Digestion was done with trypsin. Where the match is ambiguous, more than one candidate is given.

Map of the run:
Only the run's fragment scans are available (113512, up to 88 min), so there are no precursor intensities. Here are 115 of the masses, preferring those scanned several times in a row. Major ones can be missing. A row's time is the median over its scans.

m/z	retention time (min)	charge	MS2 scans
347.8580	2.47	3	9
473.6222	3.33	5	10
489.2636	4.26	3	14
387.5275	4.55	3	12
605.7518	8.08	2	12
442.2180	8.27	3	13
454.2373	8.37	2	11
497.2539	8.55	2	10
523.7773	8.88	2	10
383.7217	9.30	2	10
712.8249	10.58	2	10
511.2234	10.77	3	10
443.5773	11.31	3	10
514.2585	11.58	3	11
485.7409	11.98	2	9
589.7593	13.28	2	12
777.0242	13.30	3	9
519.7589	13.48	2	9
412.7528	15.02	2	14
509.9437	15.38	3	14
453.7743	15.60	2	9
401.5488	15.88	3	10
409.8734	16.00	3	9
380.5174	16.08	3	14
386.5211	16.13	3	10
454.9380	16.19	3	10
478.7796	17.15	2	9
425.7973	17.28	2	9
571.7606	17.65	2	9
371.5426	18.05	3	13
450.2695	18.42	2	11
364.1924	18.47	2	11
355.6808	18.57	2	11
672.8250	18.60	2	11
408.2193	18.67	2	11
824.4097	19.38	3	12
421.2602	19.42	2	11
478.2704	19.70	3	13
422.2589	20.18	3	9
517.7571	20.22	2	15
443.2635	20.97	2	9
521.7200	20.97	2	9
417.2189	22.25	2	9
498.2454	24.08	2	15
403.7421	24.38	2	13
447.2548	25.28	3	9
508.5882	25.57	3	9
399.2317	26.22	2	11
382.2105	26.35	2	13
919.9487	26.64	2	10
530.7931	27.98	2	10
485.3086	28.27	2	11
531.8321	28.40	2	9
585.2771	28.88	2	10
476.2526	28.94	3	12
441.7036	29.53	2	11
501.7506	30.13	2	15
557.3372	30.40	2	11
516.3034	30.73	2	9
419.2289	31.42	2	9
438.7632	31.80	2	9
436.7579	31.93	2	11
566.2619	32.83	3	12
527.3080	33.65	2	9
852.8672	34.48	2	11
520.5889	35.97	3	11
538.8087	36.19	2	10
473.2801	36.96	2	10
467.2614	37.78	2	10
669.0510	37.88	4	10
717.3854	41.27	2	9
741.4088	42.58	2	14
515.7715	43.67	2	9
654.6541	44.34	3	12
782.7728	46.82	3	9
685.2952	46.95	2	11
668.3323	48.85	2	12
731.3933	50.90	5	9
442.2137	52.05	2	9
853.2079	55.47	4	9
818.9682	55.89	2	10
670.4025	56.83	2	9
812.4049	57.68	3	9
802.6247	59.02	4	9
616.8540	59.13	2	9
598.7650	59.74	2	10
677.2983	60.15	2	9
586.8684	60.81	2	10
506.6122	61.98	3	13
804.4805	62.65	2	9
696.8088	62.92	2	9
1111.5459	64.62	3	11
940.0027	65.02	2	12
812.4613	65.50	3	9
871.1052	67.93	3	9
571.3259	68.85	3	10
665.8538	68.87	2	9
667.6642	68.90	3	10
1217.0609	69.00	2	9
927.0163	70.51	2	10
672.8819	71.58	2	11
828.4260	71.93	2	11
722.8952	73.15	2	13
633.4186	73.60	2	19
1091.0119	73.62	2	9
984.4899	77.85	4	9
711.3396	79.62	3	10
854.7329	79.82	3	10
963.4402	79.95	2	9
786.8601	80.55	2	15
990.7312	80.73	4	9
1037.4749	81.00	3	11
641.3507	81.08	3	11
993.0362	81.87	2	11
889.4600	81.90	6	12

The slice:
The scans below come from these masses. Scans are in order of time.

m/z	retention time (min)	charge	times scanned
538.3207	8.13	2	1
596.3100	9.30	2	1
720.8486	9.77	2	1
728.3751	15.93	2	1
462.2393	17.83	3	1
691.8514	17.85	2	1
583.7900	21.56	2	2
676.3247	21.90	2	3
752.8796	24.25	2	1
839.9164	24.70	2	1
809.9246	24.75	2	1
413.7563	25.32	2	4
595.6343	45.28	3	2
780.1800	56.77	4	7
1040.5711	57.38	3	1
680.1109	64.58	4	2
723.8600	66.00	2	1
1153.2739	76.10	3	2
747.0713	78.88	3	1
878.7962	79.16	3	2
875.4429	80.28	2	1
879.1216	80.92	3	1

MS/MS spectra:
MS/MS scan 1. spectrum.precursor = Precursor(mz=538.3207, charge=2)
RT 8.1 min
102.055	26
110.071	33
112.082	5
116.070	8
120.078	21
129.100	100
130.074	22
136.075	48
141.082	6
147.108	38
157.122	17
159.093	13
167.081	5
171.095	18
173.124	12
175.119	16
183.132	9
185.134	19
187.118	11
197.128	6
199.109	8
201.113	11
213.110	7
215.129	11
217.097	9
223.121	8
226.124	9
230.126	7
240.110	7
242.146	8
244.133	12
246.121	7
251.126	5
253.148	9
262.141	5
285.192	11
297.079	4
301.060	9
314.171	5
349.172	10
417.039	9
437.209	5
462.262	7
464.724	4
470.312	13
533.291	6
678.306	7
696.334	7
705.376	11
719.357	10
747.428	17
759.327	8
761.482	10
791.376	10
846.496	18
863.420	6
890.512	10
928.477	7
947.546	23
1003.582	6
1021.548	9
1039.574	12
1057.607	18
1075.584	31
Assignment: KTVTLAISDK 0.90
Marked peaks: y2-H2O 244.13; y2 262.14; y3 349.17; y4 462.26; y5 533.29; y7 747.43; y8 846.50; y9 947.55

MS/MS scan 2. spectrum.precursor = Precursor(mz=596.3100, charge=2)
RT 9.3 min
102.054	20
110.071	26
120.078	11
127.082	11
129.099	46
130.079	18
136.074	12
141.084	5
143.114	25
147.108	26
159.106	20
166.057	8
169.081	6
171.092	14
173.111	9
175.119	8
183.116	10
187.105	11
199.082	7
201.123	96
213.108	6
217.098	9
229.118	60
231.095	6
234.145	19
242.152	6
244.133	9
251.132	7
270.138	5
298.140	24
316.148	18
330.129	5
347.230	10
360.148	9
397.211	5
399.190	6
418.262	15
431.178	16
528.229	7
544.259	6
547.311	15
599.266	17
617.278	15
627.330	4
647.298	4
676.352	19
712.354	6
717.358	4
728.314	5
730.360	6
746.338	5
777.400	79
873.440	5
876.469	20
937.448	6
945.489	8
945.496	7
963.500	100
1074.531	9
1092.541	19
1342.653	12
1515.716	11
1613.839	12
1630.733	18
Assignment: VESVTEEAISK 0.99
Marked peaks: E immonium 102.05; a2 201.12; b2 229.12; y2 234.15; b3-H2O 298.14; b3 316.15; internal-EEA 330.13; y3 347.23; b4-H2O 397.21; internal-TEEA 431.18; y5 547.31; y6 676.35; y7 777.40; y8 876.47; y9-H2O 945.49; y9 963.50; y10-H2O 1074.53; y10 1092.54

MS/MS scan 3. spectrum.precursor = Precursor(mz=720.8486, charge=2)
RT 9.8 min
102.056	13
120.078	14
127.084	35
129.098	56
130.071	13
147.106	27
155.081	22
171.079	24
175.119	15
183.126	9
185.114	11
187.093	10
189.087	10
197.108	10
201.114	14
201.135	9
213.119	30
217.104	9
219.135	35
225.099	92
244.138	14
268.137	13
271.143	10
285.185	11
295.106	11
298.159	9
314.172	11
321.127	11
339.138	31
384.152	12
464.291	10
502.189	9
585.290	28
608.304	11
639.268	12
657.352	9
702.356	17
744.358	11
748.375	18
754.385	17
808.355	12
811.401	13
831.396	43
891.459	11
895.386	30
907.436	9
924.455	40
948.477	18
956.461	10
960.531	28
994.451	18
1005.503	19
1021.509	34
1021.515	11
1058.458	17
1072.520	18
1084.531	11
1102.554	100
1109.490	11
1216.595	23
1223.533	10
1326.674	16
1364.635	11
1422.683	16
Assignment: SHNPGGPTNDFGIK 0.90
Marked peaks: b2 225.10; b3-H2O 321.13; b3 339.14; y4 464.29; y8 891.46; y9 948.48; y10 1005.50; y11-H2O 1084.53; y11 1102.55; y12 1216.60

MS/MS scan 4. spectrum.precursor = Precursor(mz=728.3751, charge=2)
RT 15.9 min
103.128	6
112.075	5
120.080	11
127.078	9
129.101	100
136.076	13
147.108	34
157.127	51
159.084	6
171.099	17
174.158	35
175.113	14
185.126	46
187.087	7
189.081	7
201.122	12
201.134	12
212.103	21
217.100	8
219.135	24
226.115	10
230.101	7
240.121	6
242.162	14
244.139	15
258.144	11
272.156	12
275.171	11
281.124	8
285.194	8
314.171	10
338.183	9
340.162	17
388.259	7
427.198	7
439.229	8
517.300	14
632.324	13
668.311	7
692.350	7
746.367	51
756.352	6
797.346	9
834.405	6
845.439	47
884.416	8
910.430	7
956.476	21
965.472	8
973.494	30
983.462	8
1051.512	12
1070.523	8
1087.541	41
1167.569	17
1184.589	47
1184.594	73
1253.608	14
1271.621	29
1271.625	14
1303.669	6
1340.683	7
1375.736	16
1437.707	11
Assignment: ALSPNQVNDELQK 0.99
Marked peaks: y1-H2O 129.10; b2 185.13; y2-NH3 258.14; b3 272.16; y2 275.17; internal-PNQ 340.16; y3 388.26; internal-PNQV 439.23; y4 517.30; y5 632.32; y6 746.37; y7 845.44; y8-NH3 956.48; y8 973.49; y9-NH3 1070.52; y9 1087.54; y10-NH3 1167.57; y10 1184.59; y11-H2O 1253.61; y11 1271.62

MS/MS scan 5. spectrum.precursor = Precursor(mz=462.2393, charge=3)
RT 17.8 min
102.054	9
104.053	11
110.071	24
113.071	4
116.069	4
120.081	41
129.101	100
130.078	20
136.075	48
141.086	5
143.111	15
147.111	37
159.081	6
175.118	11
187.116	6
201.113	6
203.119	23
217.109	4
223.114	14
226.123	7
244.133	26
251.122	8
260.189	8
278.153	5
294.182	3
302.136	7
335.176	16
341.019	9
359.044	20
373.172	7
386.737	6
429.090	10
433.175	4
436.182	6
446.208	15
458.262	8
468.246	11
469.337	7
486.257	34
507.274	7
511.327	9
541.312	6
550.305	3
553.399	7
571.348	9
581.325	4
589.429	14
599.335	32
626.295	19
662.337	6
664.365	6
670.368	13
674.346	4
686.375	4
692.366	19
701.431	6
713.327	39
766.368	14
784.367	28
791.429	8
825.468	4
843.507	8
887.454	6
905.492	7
Assignment: KDELIASYQGMK at M+2 0.99
Marked peaks: E immonium 102.05; M immonium 104.05; y1-H2O 129.10; Y immonium 136.08; y1 147.11; b2-H2O 226.12; b2 244.13; y2 278.15; y3 335.18; b3 373.17; internal-SYQG 436.18; y4-NH3 446.21; a4 458.26; b4-H2O 468.25; b4 486.26; a5 571.35; b5-H2O 581.33; b5 599.34; y5 626.30; b6 670.37; y6 713.33; y7 784.37

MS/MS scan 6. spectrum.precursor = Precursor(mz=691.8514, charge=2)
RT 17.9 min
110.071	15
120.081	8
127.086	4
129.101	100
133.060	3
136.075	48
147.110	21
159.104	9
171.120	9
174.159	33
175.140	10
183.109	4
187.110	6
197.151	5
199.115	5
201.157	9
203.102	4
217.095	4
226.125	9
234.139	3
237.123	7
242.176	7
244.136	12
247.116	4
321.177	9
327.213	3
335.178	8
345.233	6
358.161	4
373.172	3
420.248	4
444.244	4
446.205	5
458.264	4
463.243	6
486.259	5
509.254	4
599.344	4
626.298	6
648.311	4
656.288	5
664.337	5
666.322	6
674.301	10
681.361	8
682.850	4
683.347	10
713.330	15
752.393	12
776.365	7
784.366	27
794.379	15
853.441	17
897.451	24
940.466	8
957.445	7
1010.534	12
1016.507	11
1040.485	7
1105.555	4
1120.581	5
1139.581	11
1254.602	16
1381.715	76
Assignment: KDELIASYQGMK 0.99
Marked peaks: y1-H2O 129.10; Y immonium 136.08; y1 147.11; y3 335.18; internal-DEL 358.16; b3 373.17; y4-NH3 446.21; a4 458.26; b4 486.26; b5 599.34; y5 626.30; parent-H2O^2 682.85; parent-NH3^2 683.35; y6 713.33; y7 784.37; y8 897.45; y9 1010.53; b10 1105.56; y10 1139.58; y11 1254.60

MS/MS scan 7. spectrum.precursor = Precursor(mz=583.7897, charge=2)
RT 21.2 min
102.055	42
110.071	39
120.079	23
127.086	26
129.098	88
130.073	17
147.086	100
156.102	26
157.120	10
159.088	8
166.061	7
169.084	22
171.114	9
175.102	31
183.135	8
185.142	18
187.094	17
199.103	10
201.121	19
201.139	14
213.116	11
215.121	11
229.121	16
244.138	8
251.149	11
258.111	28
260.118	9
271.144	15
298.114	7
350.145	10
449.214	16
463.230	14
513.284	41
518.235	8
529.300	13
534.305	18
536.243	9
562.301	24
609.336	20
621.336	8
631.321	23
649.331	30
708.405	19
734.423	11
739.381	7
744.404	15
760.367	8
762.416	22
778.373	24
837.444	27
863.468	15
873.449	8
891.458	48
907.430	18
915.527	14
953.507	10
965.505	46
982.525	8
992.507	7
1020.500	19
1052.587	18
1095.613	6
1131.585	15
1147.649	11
Assignment: LPDHVSLEEGA 0.99
Marked peaks: E immonium 102.06; H immonium 110.07; y3-H2O 258.11; internal-PDH 350.15; internal-PDHV 449.21; b4 463.23; a5 534.31; internal-PDHVS 536.24; b5 562.30; a6 621.34; b6-H2O 631.32; b6 649.33; a7 734.42; b7-H2O 744.40; b7 762.42; a8 863.47; b8-H2O 873.45; b8 891.46; a9 992.51; b9 1020.50

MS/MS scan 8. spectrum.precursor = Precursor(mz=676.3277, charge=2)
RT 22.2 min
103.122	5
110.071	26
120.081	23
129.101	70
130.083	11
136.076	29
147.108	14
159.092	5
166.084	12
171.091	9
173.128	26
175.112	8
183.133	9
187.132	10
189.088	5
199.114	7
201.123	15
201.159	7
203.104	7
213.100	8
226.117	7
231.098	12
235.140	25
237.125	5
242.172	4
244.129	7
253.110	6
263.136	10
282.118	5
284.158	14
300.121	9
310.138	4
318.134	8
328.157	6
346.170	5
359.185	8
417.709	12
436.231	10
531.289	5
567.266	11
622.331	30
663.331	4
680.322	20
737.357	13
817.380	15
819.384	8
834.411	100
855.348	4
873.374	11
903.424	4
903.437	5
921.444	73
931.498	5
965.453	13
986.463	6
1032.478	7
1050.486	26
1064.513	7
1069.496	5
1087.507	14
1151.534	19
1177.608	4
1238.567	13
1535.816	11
Assignment: LSTESPDSVFNR 0.99
Marked peaks: F immonium 120.08; a2 173.13; internal-ST 189.09; b2 201.12; internal-TE-CO 203.10; internal-TE 231.10; b3-H2O 284.16; internal-SPD 300.12; y7^2 417.71; y3 436.23; y10-H2O^2 567.27; y5 622.33; y6 737.36; y7-NH3 817.38; y7 834.41; y8-H2O 903.44; y8 921.44; y9-H2O 1032.48; y9 1050.49; y10 1151.53; y11 1238.57

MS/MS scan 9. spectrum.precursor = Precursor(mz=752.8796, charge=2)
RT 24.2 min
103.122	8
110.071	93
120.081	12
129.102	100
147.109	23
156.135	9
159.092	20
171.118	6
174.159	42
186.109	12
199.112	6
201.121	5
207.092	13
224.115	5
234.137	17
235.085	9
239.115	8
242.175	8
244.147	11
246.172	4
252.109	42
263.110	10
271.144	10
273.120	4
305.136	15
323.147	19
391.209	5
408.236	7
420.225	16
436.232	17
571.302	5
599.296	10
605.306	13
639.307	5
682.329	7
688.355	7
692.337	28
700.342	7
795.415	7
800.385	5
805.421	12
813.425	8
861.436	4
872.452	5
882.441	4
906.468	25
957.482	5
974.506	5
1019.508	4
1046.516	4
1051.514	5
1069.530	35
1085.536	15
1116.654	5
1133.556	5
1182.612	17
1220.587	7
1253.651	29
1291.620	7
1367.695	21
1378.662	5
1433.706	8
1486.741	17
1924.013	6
Assignment: HNALYTISGQWSK 0.99
Marked peaks: H immonium 110.07; y1-H2O 129.10; W immonium 159.09; a2 224.12; b2-NH3 235.09; b2 252.11; internal-SGQ 273.12; b3-H2O 305.14; b3 323.15; a4 408.24; y3 420.23; b4 436.23; a5 571.30; b5 599.30; y5 605.31; b6-H2O 682.33; y6 692.34; b6 700.34; b7-H2O 795.42; y7 805.42; b7 813.43; b8-H2O 882.44; y8 906.47; b9 957.48; y9-H2O 1051.51; y9 1069.53; b10 1085.54; y10 1182.61; y11 1253.65; y12 1367.70

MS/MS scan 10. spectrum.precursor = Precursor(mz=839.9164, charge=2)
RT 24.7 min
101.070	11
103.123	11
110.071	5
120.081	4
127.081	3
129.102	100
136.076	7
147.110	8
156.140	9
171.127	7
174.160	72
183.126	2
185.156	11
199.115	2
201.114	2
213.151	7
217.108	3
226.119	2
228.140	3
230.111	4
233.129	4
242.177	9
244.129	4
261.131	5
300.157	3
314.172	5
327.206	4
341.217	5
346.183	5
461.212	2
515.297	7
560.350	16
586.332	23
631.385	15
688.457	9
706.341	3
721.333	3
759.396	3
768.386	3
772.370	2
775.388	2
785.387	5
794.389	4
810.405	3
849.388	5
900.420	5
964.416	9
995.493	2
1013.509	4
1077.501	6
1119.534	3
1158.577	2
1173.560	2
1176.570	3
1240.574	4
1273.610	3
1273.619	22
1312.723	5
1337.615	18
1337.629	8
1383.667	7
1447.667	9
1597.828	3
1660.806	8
Assignment: IVQPYIDQM[Oxidation]IDNGR at M+1 0.90
Marked peaks: Q immonium 101.07; Y immonium 136.08; b3 341.22; y3 346.18; y4 461.21; y6 721.33; y7-CH4SO 785.39; y7 849.39; y8-CH4SO 900.42; y8 964.42; y9 1077.50; y10-CH4SO 1176.57; y10 1240.57; y11-CH4SO 1273.62; y11 1337.62; y12-H2O 1447.67

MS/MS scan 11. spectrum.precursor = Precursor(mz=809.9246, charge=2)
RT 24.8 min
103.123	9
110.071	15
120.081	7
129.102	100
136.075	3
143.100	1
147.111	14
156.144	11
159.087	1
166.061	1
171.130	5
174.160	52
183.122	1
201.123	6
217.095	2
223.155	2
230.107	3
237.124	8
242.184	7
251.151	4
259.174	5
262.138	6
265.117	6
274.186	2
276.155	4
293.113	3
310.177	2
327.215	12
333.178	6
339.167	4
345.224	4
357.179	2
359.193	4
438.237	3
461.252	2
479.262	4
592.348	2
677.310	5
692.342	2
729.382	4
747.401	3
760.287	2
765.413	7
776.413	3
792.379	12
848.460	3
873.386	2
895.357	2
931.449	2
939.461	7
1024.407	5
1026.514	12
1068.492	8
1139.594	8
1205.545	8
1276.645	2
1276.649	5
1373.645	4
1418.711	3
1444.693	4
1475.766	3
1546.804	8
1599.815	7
Assignment: EVLHLSYSSPTSGIK at M+1 0.85 or none of these 0.15
Marked peaks: H immonium 110.07; y1-H2O 129.10; Y immonium 136.08; y1 147.11; a2 201.12; y2-H2O 242.18; b4-H2O 461.25; b4 479.26; b5 592.35; y8 776.41; y9 939.46; y10 1026.51; y11 1139.59; y12 1276.65

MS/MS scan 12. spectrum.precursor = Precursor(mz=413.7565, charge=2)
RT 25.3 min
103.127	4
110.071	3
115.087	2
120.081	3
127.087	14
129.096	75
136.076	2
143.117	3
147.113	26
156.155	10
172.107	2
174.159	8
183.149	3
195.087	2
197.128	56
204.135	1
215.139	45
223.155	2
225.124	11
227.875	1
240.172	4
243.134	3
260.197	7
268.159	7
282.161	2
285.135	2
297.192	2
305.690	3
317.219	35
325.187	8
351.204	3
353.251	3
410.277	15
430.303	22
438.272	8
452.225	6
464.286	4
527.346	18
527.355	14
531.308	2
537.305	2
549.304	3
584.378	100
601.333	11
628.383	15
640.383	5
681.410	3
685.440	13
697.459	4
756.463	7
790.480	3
Assignment: EIGPLGIK 0.99
Marked peaks: y1 147.11; a2 215.14; b2-H2O 225.12; b2 243.13; y2 260.20; y3 317.22; internal-GPLG 325.19; y4 430.30; y5 527.36; b6-H2O 549.30; y6 584.38; y7 697.46

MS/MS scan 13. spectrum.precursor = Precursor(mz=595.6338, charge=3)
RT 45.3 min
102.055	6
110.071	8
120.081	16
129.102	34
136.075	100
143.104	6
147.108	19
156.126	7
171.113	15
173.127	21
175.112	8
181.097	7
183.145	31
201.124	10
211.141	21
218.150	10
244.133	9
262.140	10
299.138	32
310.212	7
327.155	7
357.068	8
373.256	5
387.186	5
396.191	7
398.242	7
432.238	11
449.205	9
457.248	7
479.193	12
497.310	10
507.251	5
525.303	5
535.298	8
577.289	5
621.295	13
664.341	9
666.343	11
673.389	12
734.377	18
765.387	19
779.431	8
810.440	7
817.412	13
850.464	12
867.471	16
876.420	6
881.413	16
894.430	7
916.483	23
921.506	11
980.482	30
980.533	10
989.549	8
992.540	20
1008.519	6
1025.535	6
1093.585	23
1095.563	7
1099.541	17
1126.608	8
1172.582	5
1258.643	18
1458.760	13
Assignment: YYSIYDIGHDAVGLAK 0.99
Marked peaks: H immonium 110.07; y1-H2O 129.10; Y immonium 136.08; y2-NH3 201.12; y2 218.15; a2 299.14; internal-YDIG 449.21; y7 673.39; y8 810.44; y9 867.47; y12 1258.64; y14 1458.76

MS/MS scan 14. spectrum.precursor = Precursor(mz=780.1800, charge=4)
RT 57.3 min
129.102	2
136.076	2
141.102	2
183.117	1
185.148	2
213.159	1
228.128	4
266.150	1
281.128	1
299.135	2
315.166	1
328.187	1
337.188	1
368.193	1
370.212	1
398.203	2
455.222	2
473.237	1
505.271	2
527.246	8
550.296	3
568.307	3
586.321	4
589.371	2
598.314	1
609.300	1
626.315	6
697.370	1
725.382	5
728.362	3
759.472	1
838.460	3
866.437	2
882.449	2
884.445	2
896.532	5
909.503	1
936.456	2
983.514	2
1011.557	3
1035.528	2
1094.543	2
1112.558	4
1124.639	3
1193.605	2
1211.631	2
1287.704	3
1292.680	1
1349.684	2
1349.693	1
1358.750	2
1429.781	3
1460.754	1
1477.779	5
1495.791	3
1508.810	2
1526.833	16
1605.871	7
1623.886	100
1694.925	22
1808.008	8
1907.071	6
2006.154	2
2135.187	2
Assignment: LNSASIPSNVEVVIAPPAAYLDHAVSLNKK 0.99
Marked peaks: y1-H2O 129.10; Y immonium 136.08; internal-VI 213.16; internal-APP 266.15; internal-PSN 299.14; b3 315.17; internal-VEV 328.19; internal-APPA 337.19; b4-H2O 368.19; internal-PSNV 398.20; b5-H2O 455.22; b5 473.24; internal-PSNVE 527.25; b6-H2O 568.31; b6 586.32; y5 589.37; internal-PSNVEV 626.32; y7 759.47; b9-H2O 866.44; b9 884.45; y8 896.53; b10 983.51; y9 1011.56; b11-H2O 1094.54; b11 1112.56; y10 1124.64; b12-H2O 1193.61; b12 1211.63; y11 1287.70; b13-H2O 1292.68; y12 1358.75; y13 1429.78; b15-NH3 1477.78; y14-H2O 1508.81; y14 1526.83; y15-H2O 1605.87; y15 1623.89; y16 1694.93; y17 1808.01; y18 1907.07; y19 2006.15; y20 2135.19

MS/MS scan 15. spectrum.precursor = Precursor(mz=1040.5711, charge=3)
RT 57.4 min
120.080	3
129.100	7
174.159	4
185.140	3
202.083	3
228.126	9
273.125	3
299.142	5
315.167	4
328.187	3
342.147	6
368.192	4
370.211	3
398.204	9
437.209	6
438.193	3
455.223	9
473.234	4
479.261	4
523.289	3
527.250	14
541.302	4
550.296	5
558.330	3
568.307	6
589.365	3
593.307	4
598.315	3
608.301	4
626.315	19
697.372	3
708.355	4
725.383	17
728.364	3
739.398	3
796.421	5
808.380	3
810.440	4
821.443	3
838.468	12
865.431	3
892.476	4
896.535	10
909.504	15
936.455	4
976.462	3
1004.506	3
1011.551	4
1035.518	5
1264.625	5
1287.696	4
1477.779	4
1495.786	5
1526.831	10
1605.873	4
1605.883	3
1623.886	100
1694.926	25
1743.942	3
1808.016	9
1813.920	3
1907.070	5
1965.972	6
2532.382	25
Assignment: LNSASIPSNVEVVIAPPAAYLDHAVSLNKK at M+2 0.90
Marked peaks: internal-NS 202.08; b3 315.17; internal-VEV 328.19; b4-H2O 368.19; internal-PSNV 398.20; b5-H2O 455.22; b5 473.23; b6-H2O 568.31; y5 589.37; internal-PSNVEV 626.32; y8 896.54; y9 1011.55; y11 1287.70; b15-NH3 1477.78; y14 1526.83; y15-H2O 1605.87; y15 1623.89; y16 1694.93; y17 1808.02; y18 1907.07; y24 2532.38

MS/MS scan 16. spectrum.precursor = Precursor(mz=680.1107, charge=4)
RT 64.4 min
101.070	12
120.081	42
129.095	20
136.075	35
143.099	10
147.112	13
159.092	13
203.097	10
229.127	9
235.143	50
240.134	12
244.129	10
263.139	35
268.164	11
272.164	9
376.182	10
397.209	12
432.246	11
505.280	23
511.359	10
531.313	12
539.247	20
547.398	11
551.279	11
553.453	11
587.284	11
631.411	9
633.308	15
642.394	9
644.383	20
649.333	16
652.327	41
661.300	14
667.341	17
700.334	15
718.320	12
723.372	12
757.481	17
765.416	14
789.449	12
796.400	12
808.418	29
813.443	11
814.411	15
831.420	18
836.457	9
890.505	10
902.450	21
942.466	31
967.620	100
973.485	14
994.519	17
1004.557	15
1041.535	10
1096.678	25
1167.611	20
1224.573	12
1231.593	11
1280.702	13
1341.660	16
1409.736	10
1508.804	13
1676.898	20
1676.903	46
Assignment: LHLESSFQVPAVELYNTFIEKPR 0.98
Marked peaks: Q immonium 101.07; F immonium 120.08; Y immonium 136.08; internal-VPA 268.16; internal-PAVE 397.21; y5 642.39; b6-H2O 649.33; b6 667.34; y6 789.45; b7-H2O 796.40; b7 814.41; y7 890.51; b8 942.47; y8 1004.56; b9 1041.54; y9 1167.61; y10 1280.70; y11 1409.74; y12 1508.80; y14 1676.90

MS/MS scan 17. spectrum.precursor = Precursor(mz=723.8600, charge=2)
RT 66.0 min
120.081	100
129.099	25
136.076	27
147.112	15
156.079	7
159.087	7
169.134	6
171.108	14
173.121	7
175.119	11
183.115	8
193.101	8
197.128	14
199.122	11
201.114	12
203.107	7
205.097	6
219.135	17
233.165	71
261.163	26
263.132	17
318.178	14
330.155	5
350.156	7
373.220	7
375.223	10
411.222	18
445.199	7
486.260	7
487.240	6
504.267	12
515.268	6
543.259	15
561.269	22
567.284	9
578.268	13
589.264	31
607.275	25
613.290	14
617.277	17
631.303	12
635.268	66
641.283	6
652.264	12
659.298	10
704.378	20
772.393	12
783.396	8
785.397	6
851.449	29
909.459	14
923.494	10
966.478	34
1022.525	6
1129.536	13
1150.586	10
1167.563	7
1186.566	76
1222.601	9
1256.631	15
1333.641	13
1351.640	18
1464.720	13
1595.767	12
Assignment: LFGYDFSIEDLK 0.99
Marked peaks: F immonium 120.08; Y immonium 136.08; y1 147.11; internal-FG 205.10; a2 233.17; b2 261.16; b3 318.18; y3 375.22; y4-H2O 486.26; y4-NH3 487.24; y4 504.27; b5-H2O 578.27; y6 704.38; y7 851.45; y8 966.48; y9 1129.54; y10 1186.57; y11 1333.64

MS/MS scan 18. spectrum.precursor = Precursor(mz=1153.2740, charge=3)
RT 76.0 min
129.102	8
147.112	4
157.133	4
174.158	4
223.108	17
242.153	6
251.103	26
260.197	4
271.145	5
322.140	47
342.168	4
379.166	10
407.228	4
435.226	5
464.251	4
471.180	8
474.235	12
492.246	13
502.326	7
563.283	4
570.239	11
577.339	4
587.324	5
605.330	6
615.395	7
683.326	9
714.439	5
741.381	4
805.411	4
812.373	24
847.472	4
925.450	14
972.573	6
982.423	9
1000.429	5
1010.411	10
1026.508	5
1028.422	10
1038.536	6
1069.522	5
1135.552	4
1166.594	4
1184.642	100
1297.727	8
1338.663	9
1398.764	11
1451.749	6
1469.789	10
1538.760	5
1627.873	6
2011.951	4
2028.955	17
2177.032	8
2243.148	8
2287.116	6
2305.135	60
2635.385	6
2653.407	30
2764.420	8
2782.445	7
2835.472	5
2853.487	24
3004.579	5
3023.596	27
Assignment: SYAIGIAEPLSLHVDTYGTATIPDEEVIEIIK 0.99
Marked peaks: y1-H2O 129.10; y1 147.11; a2 223.11; internal-AIG 242.15; b2 251.10; y2 260.20; b3 322.14; a4 407.23; b4 435.23; a5 464.25; b5-H2O 474.24; b5 492.25; y4 502.33; internal-PDEEV 570.24; a6 577.34; b6-H2O 587.32; b6 605.33; internal-PDEEVI 683.33; b8 805.41; y8 972.57; y10 1184.64; y11 1297.73; y12 1398.76; y15 1627.87; y20 2243.15; y24-H2O 2635.39; y24 2653.41; y25-H2O 2764.42; y25 2782.45; y26-H2O 2835.47; y26 2853.49; y28 3023.60

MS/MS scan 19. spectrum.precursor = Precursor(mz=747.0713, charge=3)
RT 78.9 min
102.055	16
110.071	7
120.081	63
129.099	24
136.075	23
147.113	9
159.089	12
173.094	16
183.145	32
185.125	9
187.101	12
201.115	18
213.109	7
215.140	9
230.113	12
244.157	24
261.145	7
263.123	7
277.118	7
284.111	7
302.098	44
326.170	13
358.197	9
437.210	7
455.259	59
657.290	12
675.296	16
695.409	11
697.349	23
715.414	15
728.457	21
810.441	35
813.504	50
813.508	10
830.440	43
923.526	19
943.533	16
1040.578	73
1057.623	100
Assignment: DIKPENLLFEPIDFIPNPK 0.99
Marked peaks: E immonium 102.06; F immonium 120.08; y1 147.11; internal-PID 326.17; y4 455.26; b6 697.35; y6 715.41; b7 810.44; y7 830.44; b8 923.53; y8 943.53; y9 1040.58

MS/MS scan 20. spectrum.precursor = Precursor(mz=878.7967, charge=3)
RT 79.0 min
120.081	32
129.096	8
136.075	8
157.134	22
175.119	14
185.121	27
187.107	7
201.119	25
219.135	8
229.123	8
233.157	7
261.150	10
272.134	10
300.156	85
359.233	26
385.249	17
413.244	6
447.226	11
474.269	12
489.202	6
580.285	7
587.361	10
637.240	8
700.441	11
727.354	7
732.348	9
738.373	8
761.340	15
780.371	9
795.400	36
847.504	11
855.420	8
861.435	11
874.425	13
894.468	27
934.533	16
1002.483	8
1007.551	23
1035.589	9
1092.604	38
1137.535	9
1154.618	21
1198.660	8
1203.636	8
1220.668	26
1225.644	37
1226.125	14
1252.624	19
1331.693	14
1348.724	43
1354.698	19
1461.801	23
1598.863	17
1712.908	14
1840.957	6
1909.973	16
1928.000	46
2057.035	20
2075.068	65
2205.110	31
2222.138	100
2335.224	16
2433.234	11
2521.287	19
Assignment: IADIFFSQNHIQQGTSFLLDALR 0.99
Marked peaks: F immonium 120.08; a2 157.13; y1 175.12; y4-NH3^2 229.12; b3 300.16; b4 413.24; internal-ADIF 447.23; y4 474.27; y6 700.44; y7 847.50; y8 934.53; y9 1035.59; y10 1092.60; y11-NH3 1203.64; y11 1220.67; y21^2 1225.64; y22-NH3^2 1252.62; y12-NH3 1331.69; y12 1348.72; y13 1461.80; y14 1598.86; y15 1712.91; y16 1840.96; y17-H2O 1909.97; y17 1928.00; y18-H2O 2057.04; y18 2075.07; y19-NH3 2205.11; y19 2222.14; y20 2335.22; y21-NH3 2433.23; y22 2521.29
Likely co-fragmented peptide: TSTIEAFLVGSEALYR (2+), giving y7 795.40; y8 894.47; y9 1007.55; y10 1154.62; y12 1354.70

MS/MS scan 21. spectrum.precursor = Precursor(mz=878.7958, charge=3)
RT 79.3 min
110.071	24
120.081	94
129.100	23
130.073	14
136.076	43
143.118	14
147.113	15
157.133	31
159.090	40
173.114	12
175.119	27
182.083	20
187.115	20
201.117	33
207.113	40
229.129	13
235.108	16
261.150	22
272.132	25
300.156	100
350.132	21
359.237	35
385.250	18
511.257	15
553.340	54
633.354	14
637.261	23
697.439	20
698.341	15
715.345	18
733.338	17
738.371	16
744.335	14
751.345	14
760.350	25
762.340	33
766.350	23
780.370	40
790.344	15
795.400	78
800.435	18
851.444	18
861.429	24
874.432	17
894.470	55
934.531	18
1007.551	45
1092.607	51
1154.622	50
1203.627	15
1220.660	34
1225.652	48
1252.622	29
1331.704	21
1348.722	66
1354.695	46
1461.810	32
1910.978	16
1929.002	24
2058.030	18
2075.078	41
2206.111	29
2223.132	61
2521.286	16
Same precursor as scan 20 and at about the same time. Shared peaks include that scan's y1, y8, y10, y11, y12, y13, y18 and y22.
Assignment: IADIFFSQNHIQQGTSFLLDALR 0.90
Marked peaks: H immonium 110.07; F immonium 120.08; a2 157.13; y1 175.12; b3 300.16; y3 359.24; y8 934.53; y10 1092.61; y11-NH3 1203.63; y11 1220.66; y22-NH3^2 1252.62; y12-NH3 1331.70; y12 1348.72; y13 1461.81; y17-NH3 1910.98; y18-NH3 2058.03; y18 2075.08; y22 2521.29
Likely co-fragmented peptide: TSTIEAFLVGSEALYR (2+), giving y7 795.40; y8 894.47; y9 1007.55; y10 1154.62; y11 1225.65; y12 1354.70

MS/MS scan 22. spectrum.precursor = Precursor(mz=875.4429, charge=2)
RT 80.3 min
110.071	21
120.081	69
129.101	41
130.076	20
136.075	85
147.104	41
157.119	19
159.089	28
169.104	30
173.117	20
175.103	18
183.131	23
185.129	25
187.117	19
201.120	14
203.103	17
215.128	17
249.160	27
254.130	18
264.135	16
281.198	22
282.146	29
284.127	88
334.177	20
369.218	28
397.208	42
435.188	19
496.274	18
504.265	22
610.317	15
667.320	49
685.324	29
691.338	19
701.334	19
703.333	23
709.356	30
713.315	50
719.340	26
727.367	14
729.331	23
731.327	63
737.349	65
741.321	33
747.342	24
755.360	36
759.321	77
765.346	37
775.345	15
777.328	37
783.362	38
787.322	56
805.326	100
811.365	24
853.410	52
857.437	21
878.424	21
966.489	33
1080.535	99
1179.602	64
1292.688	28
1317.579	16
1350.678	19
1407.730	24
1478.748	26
Assignment: SSPADLVNLWYDEIK 0.99
Marked peaks: y1-H2O 129.10; Y immonium 136.08; W immonium 159.09; internal-PADL 397.21; internal-PADLV 496.27; y4 504.27; internal-PADLVN 610.32; y6 853.41; y7 966.49; y8 1080.54; y9 1179.60; y10 1292.69; y12 1478.75

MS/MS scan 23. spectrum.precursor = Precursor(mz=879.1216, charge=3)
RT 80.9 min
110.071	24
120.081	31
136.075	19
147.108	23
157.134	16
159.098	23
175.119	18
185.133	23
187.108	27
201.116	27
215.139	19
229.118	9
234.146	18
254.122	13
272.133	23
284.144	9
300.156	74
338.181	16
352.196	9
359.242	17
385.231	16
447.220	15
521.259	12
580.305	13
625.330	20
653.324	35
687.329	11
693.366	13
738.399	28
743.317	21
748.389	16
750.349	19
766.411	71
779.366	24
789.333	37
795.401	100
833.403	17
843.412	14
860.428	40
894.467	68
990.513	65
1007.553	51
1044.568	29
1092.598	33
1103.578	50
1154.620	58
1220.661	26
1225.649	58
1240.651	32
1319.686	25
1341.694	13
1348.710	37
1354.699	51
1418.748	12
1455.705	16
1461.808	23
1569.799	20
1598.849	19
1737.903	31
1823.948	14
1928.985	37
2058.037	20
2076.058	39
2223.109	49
Against scan 20, the neutral mass is about 0.97 Da heavier. Shared peaks include that scan's b3, y1, y10, y11, y12, y13 and y14. Shifted by that mass: that scan's y17 to 1928.99, y18 to 2076.06, y19 to 2223.11.
Assignment: IADIFFSQN[Deamidated]HIQQGTSFLLDALR 0.70 or IADIFFSQ[Deamidated]NHIQQGTSFLLDALR 0.25
Marked peaks under the best match: H immonium 110.07; F immonium 120.08; a2 157.13; y1 175.12; b3 300.16; y3 359.24; internal-ADIF 447.22; y10 1092.60; y11 1220.66; y12 1348.71; y13 1461.81; y14 1598.85; y16-H2O 1823.95; y17 1928.99; y18-H2O 2058.04; y18 2076.06; y19 2223.11

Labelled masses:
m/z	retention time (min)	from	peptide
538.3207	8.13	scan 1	KTVTLAISDK
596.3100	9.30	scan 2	VESVTEEAISK
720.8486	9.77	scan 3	SHNPGGPTNDFGIK
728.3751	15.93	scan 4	ALSPNQVNDELQK
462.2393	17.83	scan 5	KDELIASYQGMK at M+2
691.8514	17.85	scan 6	KDELIASYQGMK
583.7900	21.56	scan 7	LPDHVSLEEGA
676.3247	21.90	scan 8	LSTESPDSVFNR
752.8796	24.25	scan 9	HNALYTISGQWSK
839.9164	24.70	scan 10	IVQPYIDQM[Oxidation]IDNGR at M+1
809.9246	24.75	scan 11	EVLHLSYSSPTSGIK at M+1
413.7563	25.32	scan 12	EIGPLGIK
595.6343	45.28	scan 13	YYSIYDIGHDAVGLAK
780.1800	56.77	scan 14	LNSASIPSNVEVVIAPPAAYLDHAVSLNKK
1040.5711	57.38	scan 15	LNSASIPSNVEVVIAPPAAYLDHAVSLNKK at M+2
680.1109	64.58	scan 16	LHLESSFQVPAVELYNTFIEKPR
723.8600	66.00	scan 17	LFGYDFSIEDLK
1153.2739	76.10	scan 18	SYAIGIAEPLSLHVDTYGTATIPDEEVIEIIK
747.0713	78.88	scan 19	DIKPENLLFEPIDFIPNPK
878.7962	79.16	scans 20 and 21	IADIFFSQNHIQQGTSFLLDALR
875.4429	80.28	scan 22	SSPADLVNLWYDEIK
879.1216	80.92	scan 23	IADIFFSQN[Deamidated]HIQQGTSFLLDALR (site uncertain)